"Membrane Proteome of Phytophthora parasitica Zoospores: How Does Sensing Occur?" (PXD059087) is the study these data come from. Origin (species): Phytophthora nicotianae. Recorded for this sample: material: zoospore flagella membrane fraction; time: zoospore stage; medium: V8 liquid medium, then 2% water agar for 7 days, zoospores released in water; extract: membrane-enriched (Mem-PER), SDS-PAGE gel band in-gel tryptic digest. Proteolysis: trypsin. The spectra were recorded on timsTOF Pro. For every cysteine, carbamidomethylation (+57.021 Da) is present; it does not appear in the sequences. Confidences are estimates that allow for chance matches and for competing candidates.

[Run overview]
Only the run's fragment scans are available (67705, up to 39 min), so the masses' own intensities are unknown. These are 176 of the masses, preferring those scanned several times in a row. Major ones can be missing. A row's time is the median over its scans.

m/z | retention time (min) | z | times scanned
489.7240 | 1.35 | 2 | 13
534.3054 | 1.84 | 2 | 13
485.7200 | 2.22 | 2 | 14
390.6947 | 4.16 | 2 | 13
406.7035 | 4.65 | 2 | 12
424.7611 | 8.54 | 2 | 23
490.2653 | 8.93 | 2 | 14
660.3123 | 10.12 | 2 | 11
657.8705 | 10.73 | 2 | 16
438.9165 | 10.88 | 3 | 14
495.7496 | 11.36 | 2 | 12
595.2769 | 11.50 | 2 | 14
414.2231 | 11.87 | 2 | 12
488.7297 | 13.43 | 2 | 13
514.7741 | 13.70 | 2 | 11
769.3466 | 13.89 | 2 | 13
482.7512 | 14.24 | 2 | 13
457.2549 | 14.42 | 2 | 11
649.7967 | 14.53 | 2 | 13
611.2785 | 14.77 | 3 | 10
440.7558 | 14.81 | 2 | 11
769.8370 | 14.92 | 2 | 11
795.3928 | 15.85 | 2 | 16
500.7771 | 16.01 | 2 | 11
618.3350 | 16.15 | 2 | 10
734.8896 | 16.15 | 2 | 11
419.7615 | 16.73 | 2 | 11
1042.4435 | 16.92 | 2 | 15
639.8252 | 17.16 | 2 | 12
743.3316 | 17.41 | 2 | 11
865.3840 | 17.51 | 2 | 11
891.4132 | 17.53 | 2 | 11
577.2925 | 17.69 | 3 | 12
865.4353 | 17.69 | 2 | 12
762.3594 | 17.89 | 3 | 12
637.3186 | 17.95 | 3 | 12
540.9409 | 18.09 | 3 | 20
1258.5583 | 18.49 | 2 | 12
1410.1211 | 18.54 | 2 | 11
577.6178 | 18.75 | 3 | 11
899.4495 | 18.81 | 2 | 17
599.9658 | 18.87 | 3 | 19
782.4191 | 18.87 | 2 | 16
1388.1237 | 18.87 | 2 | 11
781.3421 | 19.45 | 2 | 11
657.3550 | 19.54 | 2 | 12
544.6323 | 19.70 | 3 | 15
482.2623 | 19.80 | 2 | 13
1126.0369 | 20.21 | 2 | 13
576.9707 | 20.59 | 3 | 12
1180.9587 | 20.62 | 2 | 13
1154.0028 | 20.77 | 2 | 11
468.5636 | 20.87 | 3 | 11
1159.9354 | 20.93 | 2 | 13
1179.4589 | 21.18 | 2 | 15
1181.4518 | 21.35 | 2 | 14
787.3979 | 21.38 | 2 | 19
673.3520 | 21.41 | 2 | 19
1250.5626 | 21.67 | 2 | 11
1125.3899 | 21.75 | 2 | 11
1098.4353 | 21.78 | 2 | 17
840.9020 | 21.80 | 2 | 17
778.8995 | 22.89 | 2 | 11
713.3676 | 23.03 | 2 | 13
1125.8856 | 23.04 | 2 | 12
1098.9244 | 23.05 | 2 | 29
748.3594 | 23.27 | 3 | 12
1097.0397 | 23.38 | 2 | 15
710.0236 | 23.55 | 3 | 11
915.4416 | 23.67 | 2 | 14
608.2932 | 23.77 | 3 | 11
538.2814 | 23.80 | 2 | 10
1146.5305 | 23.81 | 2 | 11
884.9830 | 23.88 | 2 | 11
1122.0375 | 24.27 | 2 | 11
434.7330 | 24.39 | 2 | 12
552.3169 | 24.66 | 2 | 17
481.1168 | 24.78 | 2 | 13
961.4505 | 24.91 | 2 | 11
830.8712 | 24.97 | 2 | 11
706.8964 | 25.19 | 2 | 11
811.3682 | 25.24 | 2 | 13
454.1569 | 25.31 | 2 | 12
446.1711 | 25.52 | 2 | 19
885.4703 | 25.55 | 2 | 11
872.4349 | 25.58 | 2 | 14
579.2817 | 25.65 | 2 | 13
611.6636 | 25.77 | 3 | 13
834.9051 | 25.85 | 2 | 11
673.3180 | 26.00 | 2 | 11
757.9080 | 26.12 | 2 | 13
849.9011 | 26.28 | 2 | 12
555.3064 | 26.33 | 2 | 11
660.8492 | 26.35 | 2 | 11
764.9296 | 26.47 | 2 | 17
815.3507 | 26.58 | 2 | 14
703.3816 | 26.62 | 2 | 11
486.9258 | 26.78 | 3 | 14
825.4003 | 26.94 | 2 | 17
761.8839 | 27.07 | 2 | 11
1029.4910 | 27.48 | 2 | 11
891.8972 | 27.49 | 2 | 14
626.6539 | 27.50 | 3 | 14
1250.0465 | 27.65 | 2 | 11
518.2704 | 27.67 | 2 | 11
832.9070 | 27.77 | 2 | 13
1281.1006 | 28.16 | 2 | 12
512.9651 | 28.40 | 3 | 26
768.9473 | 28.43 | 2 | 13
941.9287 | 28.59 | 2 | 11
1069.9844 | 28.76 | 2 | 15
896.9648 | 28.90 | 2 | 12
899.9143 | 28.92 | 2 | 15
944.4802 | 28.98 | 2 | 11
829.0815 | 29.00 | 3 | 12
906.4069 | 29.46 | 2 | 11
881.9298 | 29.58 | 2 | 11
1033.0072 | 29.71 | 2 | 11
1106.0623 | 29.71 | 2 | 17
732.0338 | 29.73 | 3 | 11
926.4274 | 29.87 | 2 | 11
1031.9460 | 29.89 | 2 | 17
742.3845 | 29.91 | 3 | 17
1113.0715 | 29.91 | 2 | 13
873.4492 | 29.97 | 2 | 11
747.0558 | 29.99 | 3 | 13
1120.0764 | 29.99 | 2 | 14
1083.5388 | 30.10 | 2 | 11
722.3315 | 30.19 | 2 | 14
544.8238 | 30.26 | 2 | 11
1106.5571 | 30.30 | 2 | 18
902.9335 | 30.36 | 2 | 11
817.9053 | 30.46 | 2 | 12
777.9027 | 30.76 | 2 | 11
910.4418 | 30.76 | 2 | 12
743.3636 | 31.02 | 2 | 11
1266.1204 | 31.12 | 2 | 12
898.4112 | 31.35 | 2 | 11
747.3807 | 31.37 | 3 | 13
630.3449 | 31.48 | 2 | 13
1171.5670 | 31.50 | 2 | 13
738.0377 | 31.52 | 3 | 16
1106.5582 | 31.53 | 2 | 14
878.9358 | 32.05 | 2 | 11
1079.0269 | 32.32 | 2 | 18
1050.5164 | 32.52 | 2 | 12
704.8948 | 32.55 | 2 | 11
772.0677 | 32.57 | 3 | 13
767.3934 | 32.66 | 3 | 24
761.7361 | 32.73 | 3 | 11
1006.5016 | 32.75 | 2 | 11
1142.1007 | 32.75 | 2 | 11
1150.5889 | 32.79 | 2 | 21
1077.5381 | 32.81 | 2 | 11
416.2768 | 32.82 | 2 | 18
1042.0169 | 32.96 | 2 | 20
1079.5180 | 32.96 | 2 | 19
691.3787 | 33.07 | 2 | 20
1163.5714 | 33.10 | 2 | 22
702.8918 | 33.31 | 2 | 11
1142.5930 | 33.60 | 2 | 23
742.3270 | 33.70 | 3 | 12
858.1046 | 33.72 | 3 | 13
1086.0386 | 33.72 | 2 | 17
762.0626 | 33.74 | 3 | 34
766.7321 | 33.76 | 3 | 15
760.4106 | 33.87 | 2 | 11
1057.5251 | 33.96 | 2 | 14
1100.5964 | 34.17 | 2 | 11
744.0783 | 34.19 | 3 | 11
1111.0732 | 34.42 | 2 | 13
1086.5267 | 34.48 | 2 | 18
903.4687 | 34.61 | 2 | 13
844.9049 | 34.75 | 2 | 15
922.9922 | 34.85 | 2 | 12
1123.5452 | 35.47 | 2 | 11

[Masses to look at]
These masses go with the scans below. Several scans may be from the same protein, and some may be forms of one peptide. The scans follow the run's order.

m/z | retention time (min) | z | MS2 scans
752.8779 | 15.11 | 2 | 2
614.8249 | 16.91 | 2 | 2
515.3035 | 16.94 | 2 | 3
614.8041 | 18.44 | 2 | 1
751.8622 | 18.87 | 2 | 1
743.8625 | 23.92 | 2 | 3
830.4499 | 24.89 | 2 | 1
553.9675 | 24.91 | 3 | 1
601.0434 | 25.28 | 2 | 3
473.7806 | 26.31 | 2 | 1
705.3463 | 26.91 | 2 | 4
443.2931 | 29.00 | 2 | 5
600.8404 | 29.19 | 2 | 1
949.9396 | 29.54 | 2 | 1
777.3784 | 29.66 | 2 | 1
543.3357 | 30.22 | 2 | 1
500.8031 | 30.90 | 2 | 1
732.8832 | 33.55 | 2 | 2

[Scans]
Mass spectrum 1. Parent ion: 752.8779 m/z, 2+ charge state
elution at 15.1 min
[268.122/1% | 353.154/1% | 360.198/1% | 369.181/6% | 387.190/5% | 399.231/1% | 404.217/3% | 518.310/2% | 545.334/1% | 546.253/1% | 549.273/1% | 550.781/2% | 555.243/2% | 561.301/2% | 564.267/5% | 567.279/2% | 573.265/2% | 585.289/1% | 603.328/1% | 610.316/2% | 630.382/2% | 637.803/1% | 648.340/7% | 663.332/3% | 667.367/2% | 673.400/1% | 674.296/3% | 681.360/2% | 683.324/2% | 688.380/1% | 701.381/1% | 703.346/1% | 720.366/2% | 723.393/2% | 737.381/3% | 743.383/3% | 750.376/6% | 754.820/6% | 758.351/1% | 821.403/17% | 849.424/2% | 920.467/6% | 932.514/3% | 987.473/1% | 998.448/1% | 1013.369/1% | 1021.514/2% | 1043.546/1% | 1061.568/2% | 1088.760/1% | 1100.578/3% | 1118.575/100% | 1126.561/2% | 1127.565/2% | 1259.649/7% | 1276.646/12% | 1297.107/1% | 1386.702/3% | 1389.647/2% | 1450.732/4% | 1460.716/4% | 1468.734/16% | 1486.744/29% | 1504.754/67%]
Assignment: EVGTPTVASVSSENK
Confidence: 99%
Competing matches: none
Fragment matches: y5 = 564.267; y6 +V = 663.332; y7 +S = 750.376; y8 +A = 821.403; y9 +V = 920.467; y10 +T = 1021.514; y11 +P = 1118.575; y12++ +T = 610.316; y13 +G = 1276.646; b4 = 387.190; b6 +PT = 585.289; y5-H2O = 546.253; y11-H2O = 1100.578; y11-H2O++ = 550.781; b4-H2O = 369.181; b6-H2O = 567.279; b8-H2O = 737.381; parent = 1504.754

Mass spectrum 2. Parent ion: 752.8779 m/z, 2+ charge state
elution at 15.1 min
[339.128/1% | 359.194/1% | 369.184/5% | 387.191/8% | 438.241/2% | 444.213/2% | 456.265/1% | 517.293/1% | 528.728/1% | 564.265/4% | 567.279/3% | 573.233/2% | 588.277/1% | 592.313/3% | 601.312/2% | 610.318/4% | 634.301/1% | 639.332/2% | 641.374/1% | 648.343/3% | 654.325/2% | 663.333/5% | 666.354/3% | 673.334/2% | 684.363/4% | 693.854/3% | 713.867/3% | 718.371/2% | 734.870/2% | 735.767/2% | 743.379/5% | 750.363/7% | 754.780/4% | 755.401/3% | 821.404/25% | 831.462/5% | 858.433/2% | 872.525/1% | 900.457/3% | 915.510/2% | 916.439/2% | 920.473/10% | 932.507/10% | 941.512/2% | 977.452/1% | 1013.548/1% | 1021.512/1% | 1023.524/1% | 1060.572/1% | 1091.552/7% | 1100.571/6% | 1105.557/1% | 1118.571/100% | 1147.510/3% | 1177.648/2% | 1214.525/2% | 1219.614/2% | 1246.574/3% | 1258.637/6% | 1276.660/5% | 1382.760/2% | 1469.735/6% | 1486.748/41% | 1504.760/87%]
Same precursor as scan 1 and at about the same time. The peaks in common include that scan's y6, y7, y8, y9, y10, y11, y12++ and y13.
Assignment: EVGTPTVASVSSENK
Confidence: 99%
Competing matches: none
Fragment matches: y5 = 564.265; y6 +V = 663.333; y7 +S = 750.363; y8 +A = 821.404; y9 +V = 920.473; y10 +T = 1021.512; y11 +P = 1118.571; y12 +T = 1219.614; y12++ = 610.318; y13 +G = 1276.660; b4 = 387.191; b7 +PTV = 684.363; b8 +A = 755.401; b10 +SV = 941.512; y11-H2O = 1100.571; y12-H2O++ = 601.312; y13-H2O = 1258.637; b4-H2O = 369.184; b6-H2O = 567.279; b7-H2O = 666.354; a4 = 359.194; parent = 1504.760

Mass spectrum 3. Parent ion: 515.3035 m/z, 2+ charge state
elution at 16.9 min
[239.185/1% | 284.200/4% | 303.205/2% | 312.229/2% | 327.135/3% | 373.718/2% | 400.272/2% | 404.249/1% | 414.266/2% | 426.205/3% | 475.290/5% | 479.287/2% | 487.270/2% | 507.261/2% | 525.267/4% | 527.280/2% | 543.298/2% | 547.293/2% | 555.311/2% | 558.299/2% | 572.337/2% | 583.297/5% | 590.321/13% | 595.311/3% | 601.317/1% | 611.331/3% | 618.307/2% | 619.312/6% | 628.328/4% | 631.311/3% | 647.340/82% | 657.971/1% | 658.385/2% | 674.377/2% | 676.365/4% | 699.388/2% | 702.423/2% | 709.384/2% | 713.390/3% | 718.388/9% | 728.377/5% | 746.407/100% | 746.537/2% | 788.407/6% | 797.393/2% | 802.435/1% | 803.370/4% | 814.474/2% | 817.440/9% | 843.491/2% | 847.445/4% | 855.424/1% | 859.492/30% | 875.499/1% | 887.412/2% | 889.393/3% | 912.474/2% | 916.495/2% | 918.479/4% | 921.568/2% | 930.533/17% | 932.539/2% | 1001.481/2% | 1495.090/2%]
Assignment: VAIVGDATVGK
Confidence: 99%
Competing matches: none
Fragment matches: y3 +VGK = 303.205; y4 +T = 404.249; y5 +A = 475.290; y6 +D = 590.321; y7 +G = 647.340; y8 +V = 746.407; y9 +I = 859.492; y10 +A = 930.533; b3 +VAI = 284.200; b6 +VGD = 555.311; b8-H2O = 709.384

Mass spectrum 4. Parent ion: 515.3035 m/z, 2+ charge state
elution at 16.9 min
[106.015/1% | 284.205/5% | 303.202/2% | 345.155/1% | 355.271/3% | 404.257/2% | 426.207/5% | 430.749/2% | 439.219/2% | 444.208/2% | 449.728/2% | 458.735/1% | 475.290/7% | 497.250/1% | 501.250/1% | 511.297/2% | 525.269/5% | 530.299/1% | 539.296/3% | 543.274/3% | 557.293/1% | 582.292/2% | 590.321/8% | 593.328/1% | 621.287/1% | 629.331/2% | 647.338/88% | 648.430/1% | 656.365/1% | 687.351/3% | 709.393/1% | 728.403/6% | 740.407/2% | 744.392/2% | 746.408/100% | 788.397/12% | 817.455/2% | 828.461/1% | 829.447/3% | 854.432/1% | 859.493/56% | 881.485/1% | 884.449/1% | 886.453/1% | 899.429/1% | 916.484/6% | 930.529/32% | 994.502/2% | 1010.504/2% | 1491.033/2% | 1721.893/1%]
The same precursor as scan 3 and at about the same time. The peaks in common include that scan's y3, y4, y5, y6, y7, y8, y9 and y10.
Assignment: VAIVGDATVGK
Confidence: 99%
Competing matches: none
Fragment matches: y3 +VGK = 303.202; y4 +T = 404.257; y5 +A = 475.290; y6 +D = 590.321; y7 +G = 647.338; y8 +V = 746.408; y9 +I = 859.493; y10 +A = 930.529; y7-H2O = 629.331; y8-H2O = 728.403; b8-H2O = 709.393

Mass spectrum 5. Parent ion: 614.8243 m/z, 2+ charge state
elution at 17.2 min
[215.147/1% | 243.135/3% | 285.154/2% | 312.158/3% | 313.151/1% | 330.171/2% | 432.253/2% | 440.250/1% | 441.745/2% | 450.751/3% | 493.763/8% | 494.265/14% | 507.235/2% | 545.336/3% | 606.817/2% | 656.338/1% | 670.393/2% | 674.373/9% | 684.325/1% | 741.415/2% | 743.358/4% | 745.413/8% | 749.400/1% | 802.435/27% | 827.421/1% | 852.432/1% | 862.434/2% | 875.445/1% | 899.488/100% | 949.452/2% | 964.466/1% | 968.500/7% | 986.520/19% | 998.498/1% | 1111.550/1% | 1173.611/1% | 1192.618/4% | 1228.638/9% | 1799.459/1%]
Assignment: ELSPGAEITSPK
Confidence: 99%
Competing matches: none
Fragment matches: y4 = 432.253; y5 +I = 545.336; y6 +E = 674.373; y7 +A = 745.413; y8 +G = 802.435; y9 +P = 899.488; y10 +S = 986.520; y10++ = 493.763; b2 +EL = 243.135; b3 +S = 330.171; b7 = 684.325; y10-H2O = 968.500; b3-H2O = 312.158; int. SPGA = 313.151

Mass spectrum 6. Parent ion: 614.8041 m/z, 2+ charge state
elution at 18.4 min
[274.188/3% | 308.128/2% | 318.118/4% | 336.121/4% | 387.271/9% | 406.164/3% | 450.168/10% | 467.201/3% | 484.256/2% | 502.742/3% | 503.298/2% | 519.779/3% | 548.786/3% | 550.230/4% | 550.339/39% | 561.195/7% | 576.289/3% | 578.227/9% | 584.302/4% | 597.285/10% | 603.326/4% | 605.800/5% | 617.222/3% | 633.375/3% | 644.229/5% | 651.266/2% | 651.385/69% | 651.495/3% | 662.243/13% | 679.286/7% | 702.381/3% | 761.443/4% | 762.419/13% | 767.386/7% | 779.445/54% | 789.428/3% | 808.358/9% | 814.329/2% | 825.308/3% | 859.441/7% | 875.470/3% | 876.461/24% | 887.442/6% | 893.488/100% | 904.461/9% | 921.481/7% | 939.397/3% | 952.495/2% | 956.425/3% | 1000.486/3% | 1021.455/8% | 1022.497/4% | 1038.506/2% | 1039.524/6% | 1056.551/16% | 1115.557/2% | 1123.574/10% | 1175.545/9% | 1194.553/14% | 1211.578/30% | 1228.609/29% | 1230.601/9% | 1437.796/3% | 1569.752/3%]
Assignment: DGYNQTYIVR
Confidence: 99%
Competing matches: none
Fragment matches: y2 +VR = 274.188; y3 +I = 387.271; y4 +Y = 550.339; y5 +T = 651.385; y6 +Q = 779.445; y7 +N = 893.488; y8 +Y = 1056.551; b3 +DGY = 336.121; b4 +N = 450.168; b5 +Q = 578.227; y5-H2O = 633.375; y6-H2O = 761.443; y6-NH3 = 762.419; y7-H2O = 875.470; y7-NH3 = 876.461; y8-NH3 = 1039.524; y8-H2O++ = 519.779; b5-NH3 = 561.195; b6-NH3 = 662.243; b7-NH3 = 825.308; a3 = 308.128; a5 = 550.230; parent-H2O++ = 605.800; parent = 1228.609

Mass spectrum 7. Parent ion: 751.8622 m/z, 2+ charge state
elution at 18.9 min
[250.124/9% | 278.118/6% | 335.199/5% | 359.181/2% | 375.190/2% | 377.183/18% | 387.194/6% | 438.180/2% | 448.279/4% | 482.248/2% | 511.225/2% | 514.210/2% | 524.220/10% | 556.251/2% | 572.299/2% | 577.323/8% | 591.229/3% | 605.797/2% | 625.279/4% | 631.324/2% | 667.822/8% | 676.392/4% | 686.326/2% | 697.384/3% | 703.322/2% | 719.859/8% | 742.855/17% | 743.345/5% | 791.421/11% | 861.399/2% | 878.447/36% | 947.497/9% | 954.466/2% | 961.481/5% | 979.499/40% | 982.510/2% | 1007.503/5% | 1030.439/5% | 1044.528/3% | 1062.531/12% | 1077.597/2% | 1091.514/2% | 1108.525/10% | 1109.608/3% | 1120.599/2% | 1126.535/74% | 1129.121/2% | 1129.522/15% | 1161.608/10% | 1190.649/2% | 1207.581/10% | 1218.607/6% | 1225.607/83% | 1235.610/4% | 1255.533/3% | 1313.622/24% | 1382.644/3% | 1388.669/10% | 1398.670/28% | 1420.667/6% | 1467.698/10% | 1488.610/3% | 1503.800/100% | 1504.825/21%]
Assignment: NYVM(ox)TSDVELSTK
Confidence: 99%
Competing matches: none
Fragment matches: y4 = 448.279; y5 +E = 577.323; y6 +V = 676.392; y7 +D = 791.421; y8 +S = 878.447; y9 +T = 979.499; y10 +M(ox) = 1126.535; y11 +V = 1225.607; y12 +Y = 1388.669; b2 +NY = 278.118; b3 +V = 377.183; b4 +M(ox) = 524.220; y9-H2O = 961.481; y10-CH4SO = 1062.531; y10-H2O = 1108.525; y11-CH4SO = 1161.608; y12-NH3++ = 686.326; parent-CH4SO++ = 719.859; parent-H2O++ = 742.855; parent-NH3++ = 743.345; int. YVM(ox)T = 511.225

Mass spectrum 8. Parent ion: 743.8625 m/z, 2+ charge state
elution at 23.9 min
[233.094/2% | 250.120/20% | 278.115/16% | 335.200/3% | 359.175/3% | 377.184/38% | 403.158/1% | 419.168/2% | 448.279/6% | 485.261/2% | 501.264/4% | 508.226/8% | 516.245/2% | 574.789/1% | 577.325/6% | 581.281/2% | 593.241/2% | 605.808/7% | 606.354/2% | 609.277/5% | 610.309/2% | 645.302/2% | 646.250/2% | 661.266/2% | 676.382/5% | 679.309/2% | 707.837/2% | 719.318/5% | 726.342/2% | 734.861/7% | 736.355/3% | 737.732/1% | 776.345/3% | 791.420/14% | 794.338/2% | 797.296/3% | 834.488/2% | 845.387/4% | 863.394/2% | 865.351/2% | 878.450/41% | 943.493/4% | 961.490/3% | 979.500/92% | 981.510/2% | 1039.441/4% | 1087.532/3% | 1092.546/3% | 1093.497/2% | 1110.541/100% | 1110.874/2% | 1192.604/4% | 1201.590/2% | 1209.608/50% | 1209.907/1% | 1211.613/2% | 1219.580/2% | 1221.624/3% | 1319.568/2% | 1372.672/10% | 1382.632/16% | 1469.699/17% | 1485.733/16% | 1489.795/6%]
Compared with scan 7, this peptide measures about 16.00 Da lighter. The peaks in common include scan 7's b2, b3, y4, y5, y7, y8 and y9. Moved by the same mass: scan 7's b4 to 508.226, y10 to 1110.541, y11 to 1209.608, y12 to 1372.672.
Assignment: NYVMTSDVELSTK
Confidence: 99%
Competing matches: none
Fragment matches: y4 = 448.279; y5 +E = 577.325; y7 +DV = 791.420; y8 +S = 878.450; y9 +T = 979.500; y10 +M = 1110.541; y11 +V = 1209.608; y12 +Y = 1372.672; b2 +NY = 278.115; b3 +V = 377.184; b4 +M = 508.226; b5 +T = 609.277; b9 = 1039.441; y9-H2O = 961.490; b3-H2O = 359.175; a2 = 250.120; a5 = 581.281; parent-H2O++ = 734.861

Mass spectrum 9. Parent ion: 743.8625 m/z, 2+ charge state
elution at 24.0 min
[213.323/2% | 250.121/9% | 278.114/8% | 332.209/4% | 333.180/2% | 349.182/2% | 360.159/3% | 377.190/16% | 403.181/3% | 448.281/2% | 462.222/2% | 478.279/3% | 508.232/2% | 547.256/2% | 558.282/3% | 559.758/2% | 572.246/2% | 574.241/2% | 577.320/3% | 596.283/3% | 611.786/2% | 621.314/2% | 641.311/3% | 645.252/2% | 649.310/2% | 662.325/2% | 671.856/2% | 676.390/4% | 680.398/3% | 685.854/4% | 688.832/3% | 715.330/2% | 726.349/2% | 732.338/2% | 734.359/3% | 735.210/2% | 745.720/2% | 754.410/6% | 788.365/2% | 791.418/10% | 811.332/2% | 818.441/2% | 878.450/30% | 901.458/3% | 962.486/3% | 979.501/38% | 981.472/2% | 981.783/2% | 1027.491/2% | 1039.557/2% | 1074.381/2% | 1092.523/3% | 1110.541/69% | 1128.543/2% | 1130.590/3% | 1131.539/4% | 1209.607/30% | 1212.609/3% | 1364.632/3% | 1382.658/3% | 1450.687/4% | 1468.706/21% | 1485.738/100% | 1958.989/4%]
The same precursor as scan 8 and at about the same time. Recurring here: scan 8's b2, y4, y5, y7, y8, y9, y10 and y11.
Assignment: NYVMTSDVELSTK
Confidence: 99%
Competing matches: none
Fragment matches: y4 = 448.281; y5 +E = 577.320; y6 +V = 676.390; y7 +D = 791.418; y8 +S = 878.450; y9 +T = 979.501; y10 +M = 1110.541; y11 +V = 1209.607; b2 +NY = 278.114; b7 = 811.332; y10-H2O = 1092.523; y10-NH3++ = 547.256; b3-NH3 = 360.159; a2 = 250.121; int. TSDV = 403.181

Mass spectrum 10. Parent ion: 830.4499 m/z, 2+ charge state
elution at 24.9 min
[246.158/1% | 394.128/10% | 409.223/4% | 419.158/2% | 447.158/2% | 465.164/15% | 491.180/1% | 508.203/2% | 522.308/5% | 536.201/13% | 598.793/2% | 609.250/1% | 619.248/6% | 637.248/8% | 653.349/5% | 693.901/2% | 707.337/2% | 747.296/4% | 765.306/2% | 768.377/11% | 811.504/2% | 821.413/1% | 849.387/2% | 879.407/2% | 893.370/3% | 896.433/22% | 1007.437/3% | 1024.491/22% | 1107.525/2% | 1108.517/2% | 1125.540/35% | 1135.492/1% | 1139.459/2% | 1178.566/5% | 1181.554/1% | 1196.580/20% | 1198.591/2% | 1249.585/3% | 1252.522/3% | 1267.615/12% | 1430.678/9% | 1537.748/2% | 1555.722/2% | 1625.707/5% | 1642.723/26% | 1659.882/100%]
Assignment: DASPNHNIPGVLLANK
Confidence: 60%
Competing matches: none
Fragment matches: y8 = 811.504; y13++ = 693.901; b8 = 849.387; b12-NH3 = 1198.591; parent = 1659.882
Probably co-isolated: DDYAATQQDMLYAR, 2+, precursor 830.87. Ions: y2 = 246.158; b4 = 465.164; b5 = 536.201; b6 = 637.248; b7 = 765.306; y7 = 896.433; y8 = 1024.491; y9 = 1125.540; y10 = 1196.580; b11 = 1252.522; y11 = 1267.615; y12 = 1430.678

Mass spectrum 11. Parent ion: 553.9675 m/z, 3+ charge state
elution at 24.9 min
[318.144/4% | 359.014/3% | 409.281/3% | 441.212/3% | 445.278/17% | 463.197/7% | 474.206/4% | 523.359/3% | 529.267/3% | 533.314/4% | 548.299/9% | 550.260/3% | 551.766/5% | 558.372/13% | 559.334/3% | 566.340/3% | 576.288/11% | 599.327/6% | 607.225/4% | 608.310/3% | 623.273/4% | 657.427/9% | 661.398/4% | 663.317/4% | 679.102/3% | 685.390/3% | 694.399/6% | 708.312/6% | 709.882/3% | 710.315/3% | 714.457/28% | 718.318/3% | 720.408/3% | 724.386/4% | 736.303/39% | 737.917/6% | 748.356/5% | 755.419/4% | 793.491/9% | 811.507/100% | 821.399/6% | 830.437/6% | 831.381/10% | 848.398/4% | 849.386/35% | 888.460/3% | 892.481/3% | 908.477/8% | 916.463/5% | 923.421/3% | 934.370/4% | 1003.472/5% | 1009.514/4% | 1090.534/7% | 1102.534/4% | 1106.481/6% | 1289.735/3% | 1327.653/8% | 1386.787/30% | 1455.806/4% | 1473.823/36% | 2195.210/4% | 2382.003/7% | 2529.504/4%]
Assignment: DASPNHNIPGVLLANK
Confidence: 99%
Competing matches: none
Fragment matches: y4 = 445.278; y6 +VL = 657.427; y7 +G = 714.457; y8 +P = 811.507; y12 = 1289.735; y13 +P = 1386.787; y14 +S = 1473.823; b7 = 736.303; b8 +I = 849.386; b10 +PG = 1003.472; b11 +V = 1102.534; b11++ = 551.766; b12++ +L = 608.310; y13-NH3++ = 685.390; y14-H2O = 1455.806; b8-H2O = 831.381; a7 = 708.312; int. PNHNI = 576.288

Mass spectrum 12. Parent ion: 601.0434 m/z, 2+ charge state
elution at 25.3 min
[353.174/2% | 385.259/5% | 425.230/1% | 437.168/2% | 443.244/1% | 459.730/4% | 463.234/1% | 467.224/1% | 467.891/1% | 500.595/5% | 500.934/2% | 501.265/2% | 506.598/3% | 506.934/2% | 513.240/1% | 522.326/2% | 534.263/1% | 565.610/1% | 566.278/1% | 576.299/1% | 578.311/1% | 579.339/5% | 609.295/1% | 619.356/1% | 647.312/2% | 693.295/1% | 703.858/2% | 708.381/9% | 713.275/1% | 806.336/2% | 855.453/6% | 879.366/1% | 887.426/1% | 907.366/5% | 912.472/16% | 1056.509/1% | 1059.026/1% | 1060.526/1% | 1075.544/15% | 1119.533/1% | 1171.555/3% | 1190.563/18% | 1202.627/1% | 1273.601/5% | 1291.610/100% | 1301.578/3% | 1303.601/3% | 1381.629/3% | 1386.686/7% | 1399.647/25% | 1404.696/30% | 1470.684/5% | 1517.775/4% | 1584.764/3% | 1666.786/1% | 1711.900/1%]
Assignment: none found

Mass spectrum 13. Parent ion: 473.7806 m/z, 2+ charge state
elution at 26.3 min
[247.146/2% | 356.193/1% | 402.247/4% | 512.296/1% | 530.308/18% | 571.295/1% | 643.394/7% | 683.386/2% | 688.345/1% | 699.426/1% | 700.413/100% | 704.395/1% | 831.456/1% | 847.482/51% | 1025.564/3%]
Assignment: VFGIQNLR
Confidence: 99%
Competing matches: none
Fragment matches: y3 +NLR = 402.247; y4 +Q = 530.308; y5 +I = 643.394; y6 +G = 700.413; y7 +F = 847.482; b2 +VF = 247.146; y4-H2O = 512.296; y6-NH3 = 683.386; int. IQN = 356.193

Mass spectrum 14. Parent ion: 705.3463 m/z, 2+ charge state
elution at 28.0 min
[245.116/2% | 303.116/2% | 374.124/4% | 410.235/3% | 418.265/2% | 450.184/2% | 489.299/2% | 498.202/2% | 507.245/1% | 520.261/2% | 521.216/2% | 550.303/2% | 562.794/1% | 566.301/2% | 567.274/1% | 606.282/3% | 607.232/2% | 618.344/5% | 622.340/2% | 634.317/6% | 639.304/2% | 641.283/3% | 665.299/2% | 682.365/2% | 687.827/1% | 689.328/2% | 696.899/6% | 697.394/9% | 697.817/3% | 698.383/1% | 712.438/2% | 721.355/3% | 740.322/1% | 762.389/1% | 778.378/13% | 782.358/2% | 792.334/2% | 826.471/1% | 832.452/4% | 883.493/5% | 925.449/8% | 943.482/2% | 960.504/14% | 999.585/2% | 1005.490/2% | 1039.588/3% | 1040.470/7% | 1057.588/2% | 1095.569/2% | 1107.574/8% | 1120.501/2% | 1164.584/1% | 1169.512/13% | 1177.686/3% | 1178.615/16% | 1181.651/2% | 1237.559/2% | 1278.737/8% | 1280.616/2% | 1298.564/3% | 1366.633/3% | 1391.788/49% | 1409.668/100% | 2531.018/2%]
Assignment: CAAFQDVEAIASK
Confidence: 99%
Competing matches: none
Fragment matches: y4 = 418.265; y5 +A = 489.299; y6 +E = 618.344; y8 +DV = 832.452; y9 +Q = 960.504; y10 +F = 1107.574; y11 +A = 1178.615; b3 +CAA = 303.116; b4 +F = 450.184; b7 +QDV = 792.334; y9-NH3 = 943.482
Probably co-isolated: IEEDFGSLDQMK, 2+, precursor 706.33. Ions: y6 = 721.355; y7 = 778.378; y8 = 925.449; y9 = 1040.470; y11 = 1298.564

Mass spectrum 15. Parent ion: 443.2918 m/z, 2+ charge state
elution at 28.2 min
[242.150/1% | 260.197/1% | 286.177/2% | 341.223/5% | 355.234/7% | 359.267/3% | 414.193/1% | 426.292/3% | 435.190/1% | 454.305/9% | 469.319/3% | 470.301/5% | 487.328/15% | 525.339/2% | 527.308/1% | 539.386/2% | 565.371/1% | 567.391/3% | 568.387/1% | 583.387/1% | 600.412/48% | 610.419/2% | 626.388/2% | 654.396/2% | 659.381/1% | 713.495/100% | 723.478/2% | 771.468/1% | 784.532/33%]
Assignment: TALLQVLK
Confidence: 95%
Competing matches: none
Fragment matches: y2 +LK = 260.197; y3 +V = 359.267; y4 +Q = 487.328; y5 +L = 600.412; y6 +L = 713.495; y7 +A = 784.532; b3 +TAL = 286.177; b6 +LQV = 626.388; y4-NH3 = 470.301; y5-NH3 = 583.387; int. LQ = 242.150; int. LLQ = 355.234; int. LLQV = 454.305

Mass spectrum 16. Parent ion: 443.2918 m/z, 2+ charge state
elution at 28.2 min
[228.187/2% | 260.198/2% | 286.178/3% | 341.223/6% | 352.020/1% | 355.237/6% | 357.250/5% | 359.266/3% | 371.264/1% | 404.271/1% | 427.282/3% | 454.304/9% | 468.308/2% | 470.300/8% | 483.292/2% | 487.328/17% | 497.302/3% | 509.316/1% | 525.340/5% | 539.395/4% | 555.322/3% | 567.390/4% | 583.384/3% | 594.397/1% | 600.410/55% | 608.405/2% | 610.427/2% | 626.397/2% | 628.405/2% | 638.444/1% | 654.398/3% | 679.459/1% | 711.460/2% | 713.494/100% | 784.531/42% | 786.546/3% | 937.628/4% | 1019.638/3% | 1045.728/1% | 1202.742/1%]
Same precursor as scan 15 and at about the same time. Shared peaks include scan 15's b3, y2, y3, y4, y5, y6 and y7.
Assignment: TALLQVLK
Confidence: 99%
Competing matches: none
Fragment matches: y2 +LK = 260.198; y3 +V = 359.266; y4 +Q = 487.328; y5 +L = 600.410; y6 +L = 713.494; y6++ = 357.250; y7 +A = 784.531; b3 +TAL = 286.178; y4-NH3 = 470.300; y5-NH3 = 583.384; int. LLQ = 355.237; int. LLQV = 454.304

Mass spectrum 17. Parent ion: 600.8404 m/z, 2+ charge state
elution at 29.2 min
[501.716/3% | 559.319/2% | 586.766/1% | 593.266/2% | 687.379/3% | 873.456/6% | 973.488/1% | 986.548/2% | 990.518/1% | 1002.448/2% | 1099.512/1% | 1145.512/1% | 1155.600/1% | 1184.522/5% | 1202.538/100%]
Assignment: LTLWQAANVGK
Confidence: 90%
Competing matches: none
Fragment matches: y6 = 559.319; y7 +Q = 687.379; y8 +W = 873.456; y9 +L = 986.548

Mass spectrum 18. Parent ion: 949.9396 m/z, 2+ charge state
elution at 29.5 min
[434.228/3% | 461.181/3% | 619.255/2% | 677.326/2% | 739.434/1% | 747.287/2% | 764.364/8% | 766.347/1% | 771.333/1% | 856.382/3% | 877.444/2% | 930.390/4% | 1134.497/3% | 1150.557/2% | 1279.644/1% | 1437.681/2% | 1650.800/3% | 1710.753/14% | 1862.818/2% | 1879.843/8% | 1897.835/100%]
Assignment: TSPQAADGQICFFDADR
Confidence: 60%
Competing matches: none
Fragment matches: y7 = 930.390; y15 = 1710.753; b9 = 856.382

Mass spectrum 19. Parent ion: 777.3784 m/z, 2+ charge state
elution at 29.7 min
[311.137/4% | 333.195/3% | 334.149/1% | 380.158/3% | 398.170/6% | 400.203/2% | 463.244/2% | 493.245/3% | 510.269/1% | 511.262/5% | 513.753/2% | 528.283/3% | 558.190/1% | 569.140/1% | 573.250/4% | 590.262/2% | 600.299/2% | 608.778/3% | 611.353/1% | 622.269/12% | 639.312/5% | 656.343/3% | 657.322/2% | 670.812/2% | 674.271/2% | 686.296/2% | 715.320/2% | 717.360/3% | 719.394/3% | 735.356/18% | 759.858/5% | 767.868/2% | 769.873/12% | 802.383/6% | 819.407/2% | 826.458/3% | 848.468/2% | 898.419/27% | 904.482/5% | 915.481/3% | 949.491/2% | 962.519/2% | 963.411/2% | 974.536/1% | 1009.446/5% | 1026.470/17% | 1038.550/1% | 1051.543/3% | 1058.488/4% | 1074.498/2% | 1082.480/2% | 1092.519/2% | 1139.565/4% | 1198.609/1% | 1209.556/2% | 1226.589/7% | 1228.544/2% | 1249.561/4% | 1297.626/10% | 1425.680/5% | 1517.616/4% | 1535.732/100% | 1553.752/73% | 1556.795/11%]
Assignment: QQASLQYLCEWK
Confidence: 99%
Competing matches: none
Fragment matches: y2 +WK = 333.195; y4 +CE = 622.269; y5 +L = 735.356; y6 +Y = 898.419; y7 +Q = 1026.470; y8 +L = 1139.565; y9 +S = 1226.589; y10 +A = 1297.626; y11 +Q = 1425.680; b5 = 528.283; b6 +Q = 656.343; b7 +Y = 819.407; b9 +LC = 1092.519; y7-NH3 = 1009.446; y9-NH3 = 1209.556; b3-NH3 = 311.137; b4-NH3 = 398.170; b5-H2O = 510.269; b5-NH3 = 511.262; b6-NH3 = 639.312; b7-NH3 = 802.383; b9-H2O = 1074.498; parent = 1553.752

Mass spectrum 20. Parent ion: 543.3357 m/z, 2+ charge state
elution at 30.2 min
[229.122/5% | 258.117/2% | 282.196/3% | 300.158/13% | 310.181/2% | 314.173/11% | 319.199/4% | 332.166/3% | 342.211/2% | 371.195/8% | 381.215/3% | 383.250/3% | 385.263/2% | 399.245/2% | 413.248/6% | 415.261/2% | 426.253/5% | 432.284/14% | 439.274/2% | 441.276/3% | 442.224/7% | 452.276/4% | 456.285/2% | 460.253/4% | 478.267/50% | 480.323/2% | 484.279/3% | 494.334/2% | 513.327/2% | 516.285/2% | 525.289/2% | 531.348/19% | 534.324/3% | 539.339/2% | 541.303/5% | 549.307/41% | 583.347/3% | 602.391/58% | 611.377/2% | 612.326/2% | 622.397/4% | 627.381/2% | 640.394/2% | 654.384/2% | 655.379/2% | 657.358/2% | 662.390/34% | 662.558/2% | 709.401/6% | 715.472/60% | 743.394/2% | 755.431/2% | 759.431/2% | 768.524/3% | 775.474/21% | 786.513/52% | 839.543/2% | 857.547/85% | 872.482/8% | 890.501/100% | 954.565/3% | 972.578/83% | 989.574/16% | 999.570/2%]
Assignment: IDAALAVLTAK
Confidence: 99%
Competing matches: none
Fragment matches: y3 +TAK = 319.199; y4 +L = 432.284; y5 +V = 531.348; y6 +A = 602.391; y7 +L = 715.472; y8 +A = 786.513; y9 +A = 857.547; y10 +D = 972.578; b2 +ID = 229.122; b3 +A = 300.158; b4 +A = 371.195; b5 +L = 484.279; b7 +AV = 654.384; y4-NH3 = 415.261; y9-H2O = 839.543; y10-H2O = 954.565; a5 = 456.285; parent-H2O++ = 534.324

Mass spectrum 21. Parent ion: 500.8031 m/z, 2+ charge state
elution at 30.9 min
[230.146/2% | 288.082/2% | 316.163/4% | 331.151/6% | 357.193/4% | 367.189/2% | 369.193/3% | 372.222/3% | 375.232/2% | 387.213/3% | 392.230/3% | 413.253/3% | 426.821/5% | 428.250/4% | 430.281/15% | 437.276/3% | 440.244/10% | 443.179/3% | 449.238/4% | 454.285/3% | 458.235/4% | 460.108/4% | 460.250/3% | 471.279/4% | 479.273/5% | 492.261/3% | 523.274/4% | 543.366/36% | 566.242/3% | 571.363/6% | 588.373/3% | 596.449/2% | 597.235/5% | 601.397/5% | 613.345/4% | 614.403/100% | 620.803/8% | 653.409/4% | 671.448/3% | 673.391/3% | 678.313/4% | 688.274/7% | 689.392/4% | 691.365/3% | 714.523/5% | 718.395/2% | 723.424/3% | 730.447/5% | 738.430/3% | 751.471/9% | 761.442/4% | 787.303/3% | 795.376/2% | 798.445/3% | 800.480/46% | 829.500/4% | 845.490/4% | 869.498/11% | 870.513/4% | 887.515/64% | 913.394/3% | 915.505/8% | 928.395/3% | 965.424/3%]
Assignment: ISWAIGVVR
Confidence: 99%
Competing matches: none
Fragment matches: y4 = 430.281; y5 +I = 543.366; y6 +A = 614.403; y7 +W = 800.480; y8 +S = 887.515; y4-NH3 = 413.253; y7-NH3++ = 392.230; y8-H2O = 869.498; b3-H2O = 369.193

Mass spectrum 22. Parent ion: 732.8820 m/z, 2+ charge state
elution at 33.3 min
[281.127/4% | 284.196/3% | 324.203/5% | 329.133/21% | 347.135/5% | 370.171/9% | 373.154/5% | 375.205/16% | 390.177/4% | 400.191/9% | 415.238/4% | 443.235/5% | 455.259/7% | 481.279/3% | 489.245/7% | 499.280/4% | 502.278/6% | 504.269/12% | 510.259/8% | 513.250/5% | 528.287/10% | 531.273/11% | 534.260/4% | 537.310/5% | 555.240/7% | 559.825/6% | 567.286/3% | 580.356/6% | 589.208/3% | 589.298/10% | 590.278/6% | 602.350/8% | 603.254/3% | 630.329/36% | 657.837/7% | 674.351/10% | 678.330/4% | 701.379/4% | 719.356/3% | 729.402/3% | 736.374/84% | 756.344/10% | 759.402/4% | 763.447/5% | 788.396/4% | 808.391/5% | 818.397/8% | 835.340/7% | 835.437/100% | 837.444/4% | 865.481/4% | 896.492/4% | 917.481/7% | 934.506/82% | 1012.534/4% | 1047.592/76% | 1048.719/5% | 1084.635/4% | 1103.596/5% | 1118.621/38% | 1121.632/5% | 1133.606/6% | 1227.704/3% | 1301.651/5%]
Assignment: GASMALVVFDVNNK
Confidence: 99%
Competing matches: none
Fragment matches: y3 +NNK = 375.205; y5 +DV = 589.298; y6 +F = 736.374; y7 +V = 835.437; y8 +V = 934.506; y9 +L = 1047.592; y10 +A = 1118.621; y10++ = 559.825; b4 = 347.135; b6 +AL = 531.273; b7 +V = 630.329; b8 +V = 729.402; y7-NH3 = 818.397; y8-NH3 = 917.481; b4-H2O = 329.133; b6-H2O = 513.250; b13-NH3 = 1301.651; int. MALV = 415.238

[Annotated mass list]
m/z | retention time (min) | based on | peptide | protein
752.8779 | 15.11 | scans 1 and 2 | EVGTPTVASVSSENK | Uncharacterized protein (A0A0W8B606)
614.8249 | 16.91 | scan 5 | ELSPGAEITSPK | Glucose-methanol-choline oxidoreductase N-terminal domain-containing protein (W2HDI6)
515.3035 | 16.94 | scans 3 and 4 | VAIVGDATVGK | Phosphatidylinositol 4-kinase beta (A0A0W8DPM3)
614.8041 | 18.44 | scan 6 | DGYNQTYIVR | Uncharacterized protein (A0A0W8CZ14)
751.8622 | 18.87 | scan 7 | NYVM(ox)TSDVELSTK | Phosphatidylinositol 4-kinase beta (A0A0W8DPM3)
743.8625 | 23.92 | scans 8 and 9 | NYVMTSDVELSTK | Phosphatidylinositol 4-kinase beta (A0A0W8DPM3)
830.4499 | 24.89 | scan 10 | DASPNHNIPGVLLANK (uncertain) | Phosphatidylinositol 4-kinase beta (A0A0W8DPM3), if the peptide is right
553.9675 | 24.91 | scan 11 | DASPNHNIPGVLLANK | Phosphatidylinositol 4-kinase beta (A0A0W8DPM3)
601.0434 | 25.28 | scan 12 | unlabelled | -
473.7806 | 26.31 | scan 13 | VFGIQNLR | Glucose-methanol-choline oxidoreductase N-terminal domain-containing protein (W2HDI6)
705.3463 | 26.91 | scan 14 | CAAFQDVEAIASK | Uncharacterized protein (A0A0W8CZ14)
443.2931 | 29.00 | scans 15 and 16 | TALLQVLK | Phosphatidylinositol 4-kinase beta (A0A0W8DPM3)
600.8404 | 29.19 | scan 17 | LTLWQAANVGK | Uncharacterized protein (A0A0W8CZ14)
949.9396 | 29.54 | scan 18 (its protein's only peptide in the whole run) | TSPQAADGQICFFDADR (uncertain) | LNR domain-containing protein (W2JIK5), if the peptide is right (rests on one peptide)
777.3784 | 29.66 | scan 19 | QQASLQYLCEWK | Uncharacterized protein (A0A0W8CZ14)
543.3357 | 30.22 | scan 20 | IDAALAVLTAK | Uncharacterized protein (A0A0W8B606)
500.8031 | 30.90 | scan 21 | ISWAIGVVR | Glucose-methanol-choline oxidoreductase N-terminal domain-containing protein (W2HDI6)
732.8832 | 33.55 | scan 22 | GASMALVVFDVNNK | Phosphatidylinositol 4-kinase beta (A0A0W8DPM3)

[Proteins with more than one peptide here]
- Scans 1, 2 and 20: 2 peptides of Uncharacterized protein (AM587_10016475, A0A0W8B606). These scans cover residues 121-146 of its 195 residues.
- Scans 3, 4, 7, 8, 9, 11, 15, 16 and 22: 5 peptides of Phosphatidylinositol 4-kinase beta (AM588_10008959, A0A0W8DPM3). These scans cover residues 46-64, 73-85, 121-134 and 149-164 of its 224 residues. Scan 10 may belong here too.
- Scans 5, 13 and 21: 3 peptides of Glucose-methanol-choline oxidoreductase N-terminal domain-containing protein (L915_03486, W2HDI6). These scans cover residues 537-545, 560-571 and 608-615 of its 662 residues.
- Scans 6, 14, 17 and 19: 4 peptides of Uncharacterized protein (AM587_10011778, A0A0W8CZ14). These scans cover residues 41-50, 94-105, 242-252 and 411-423 of its 593 residues.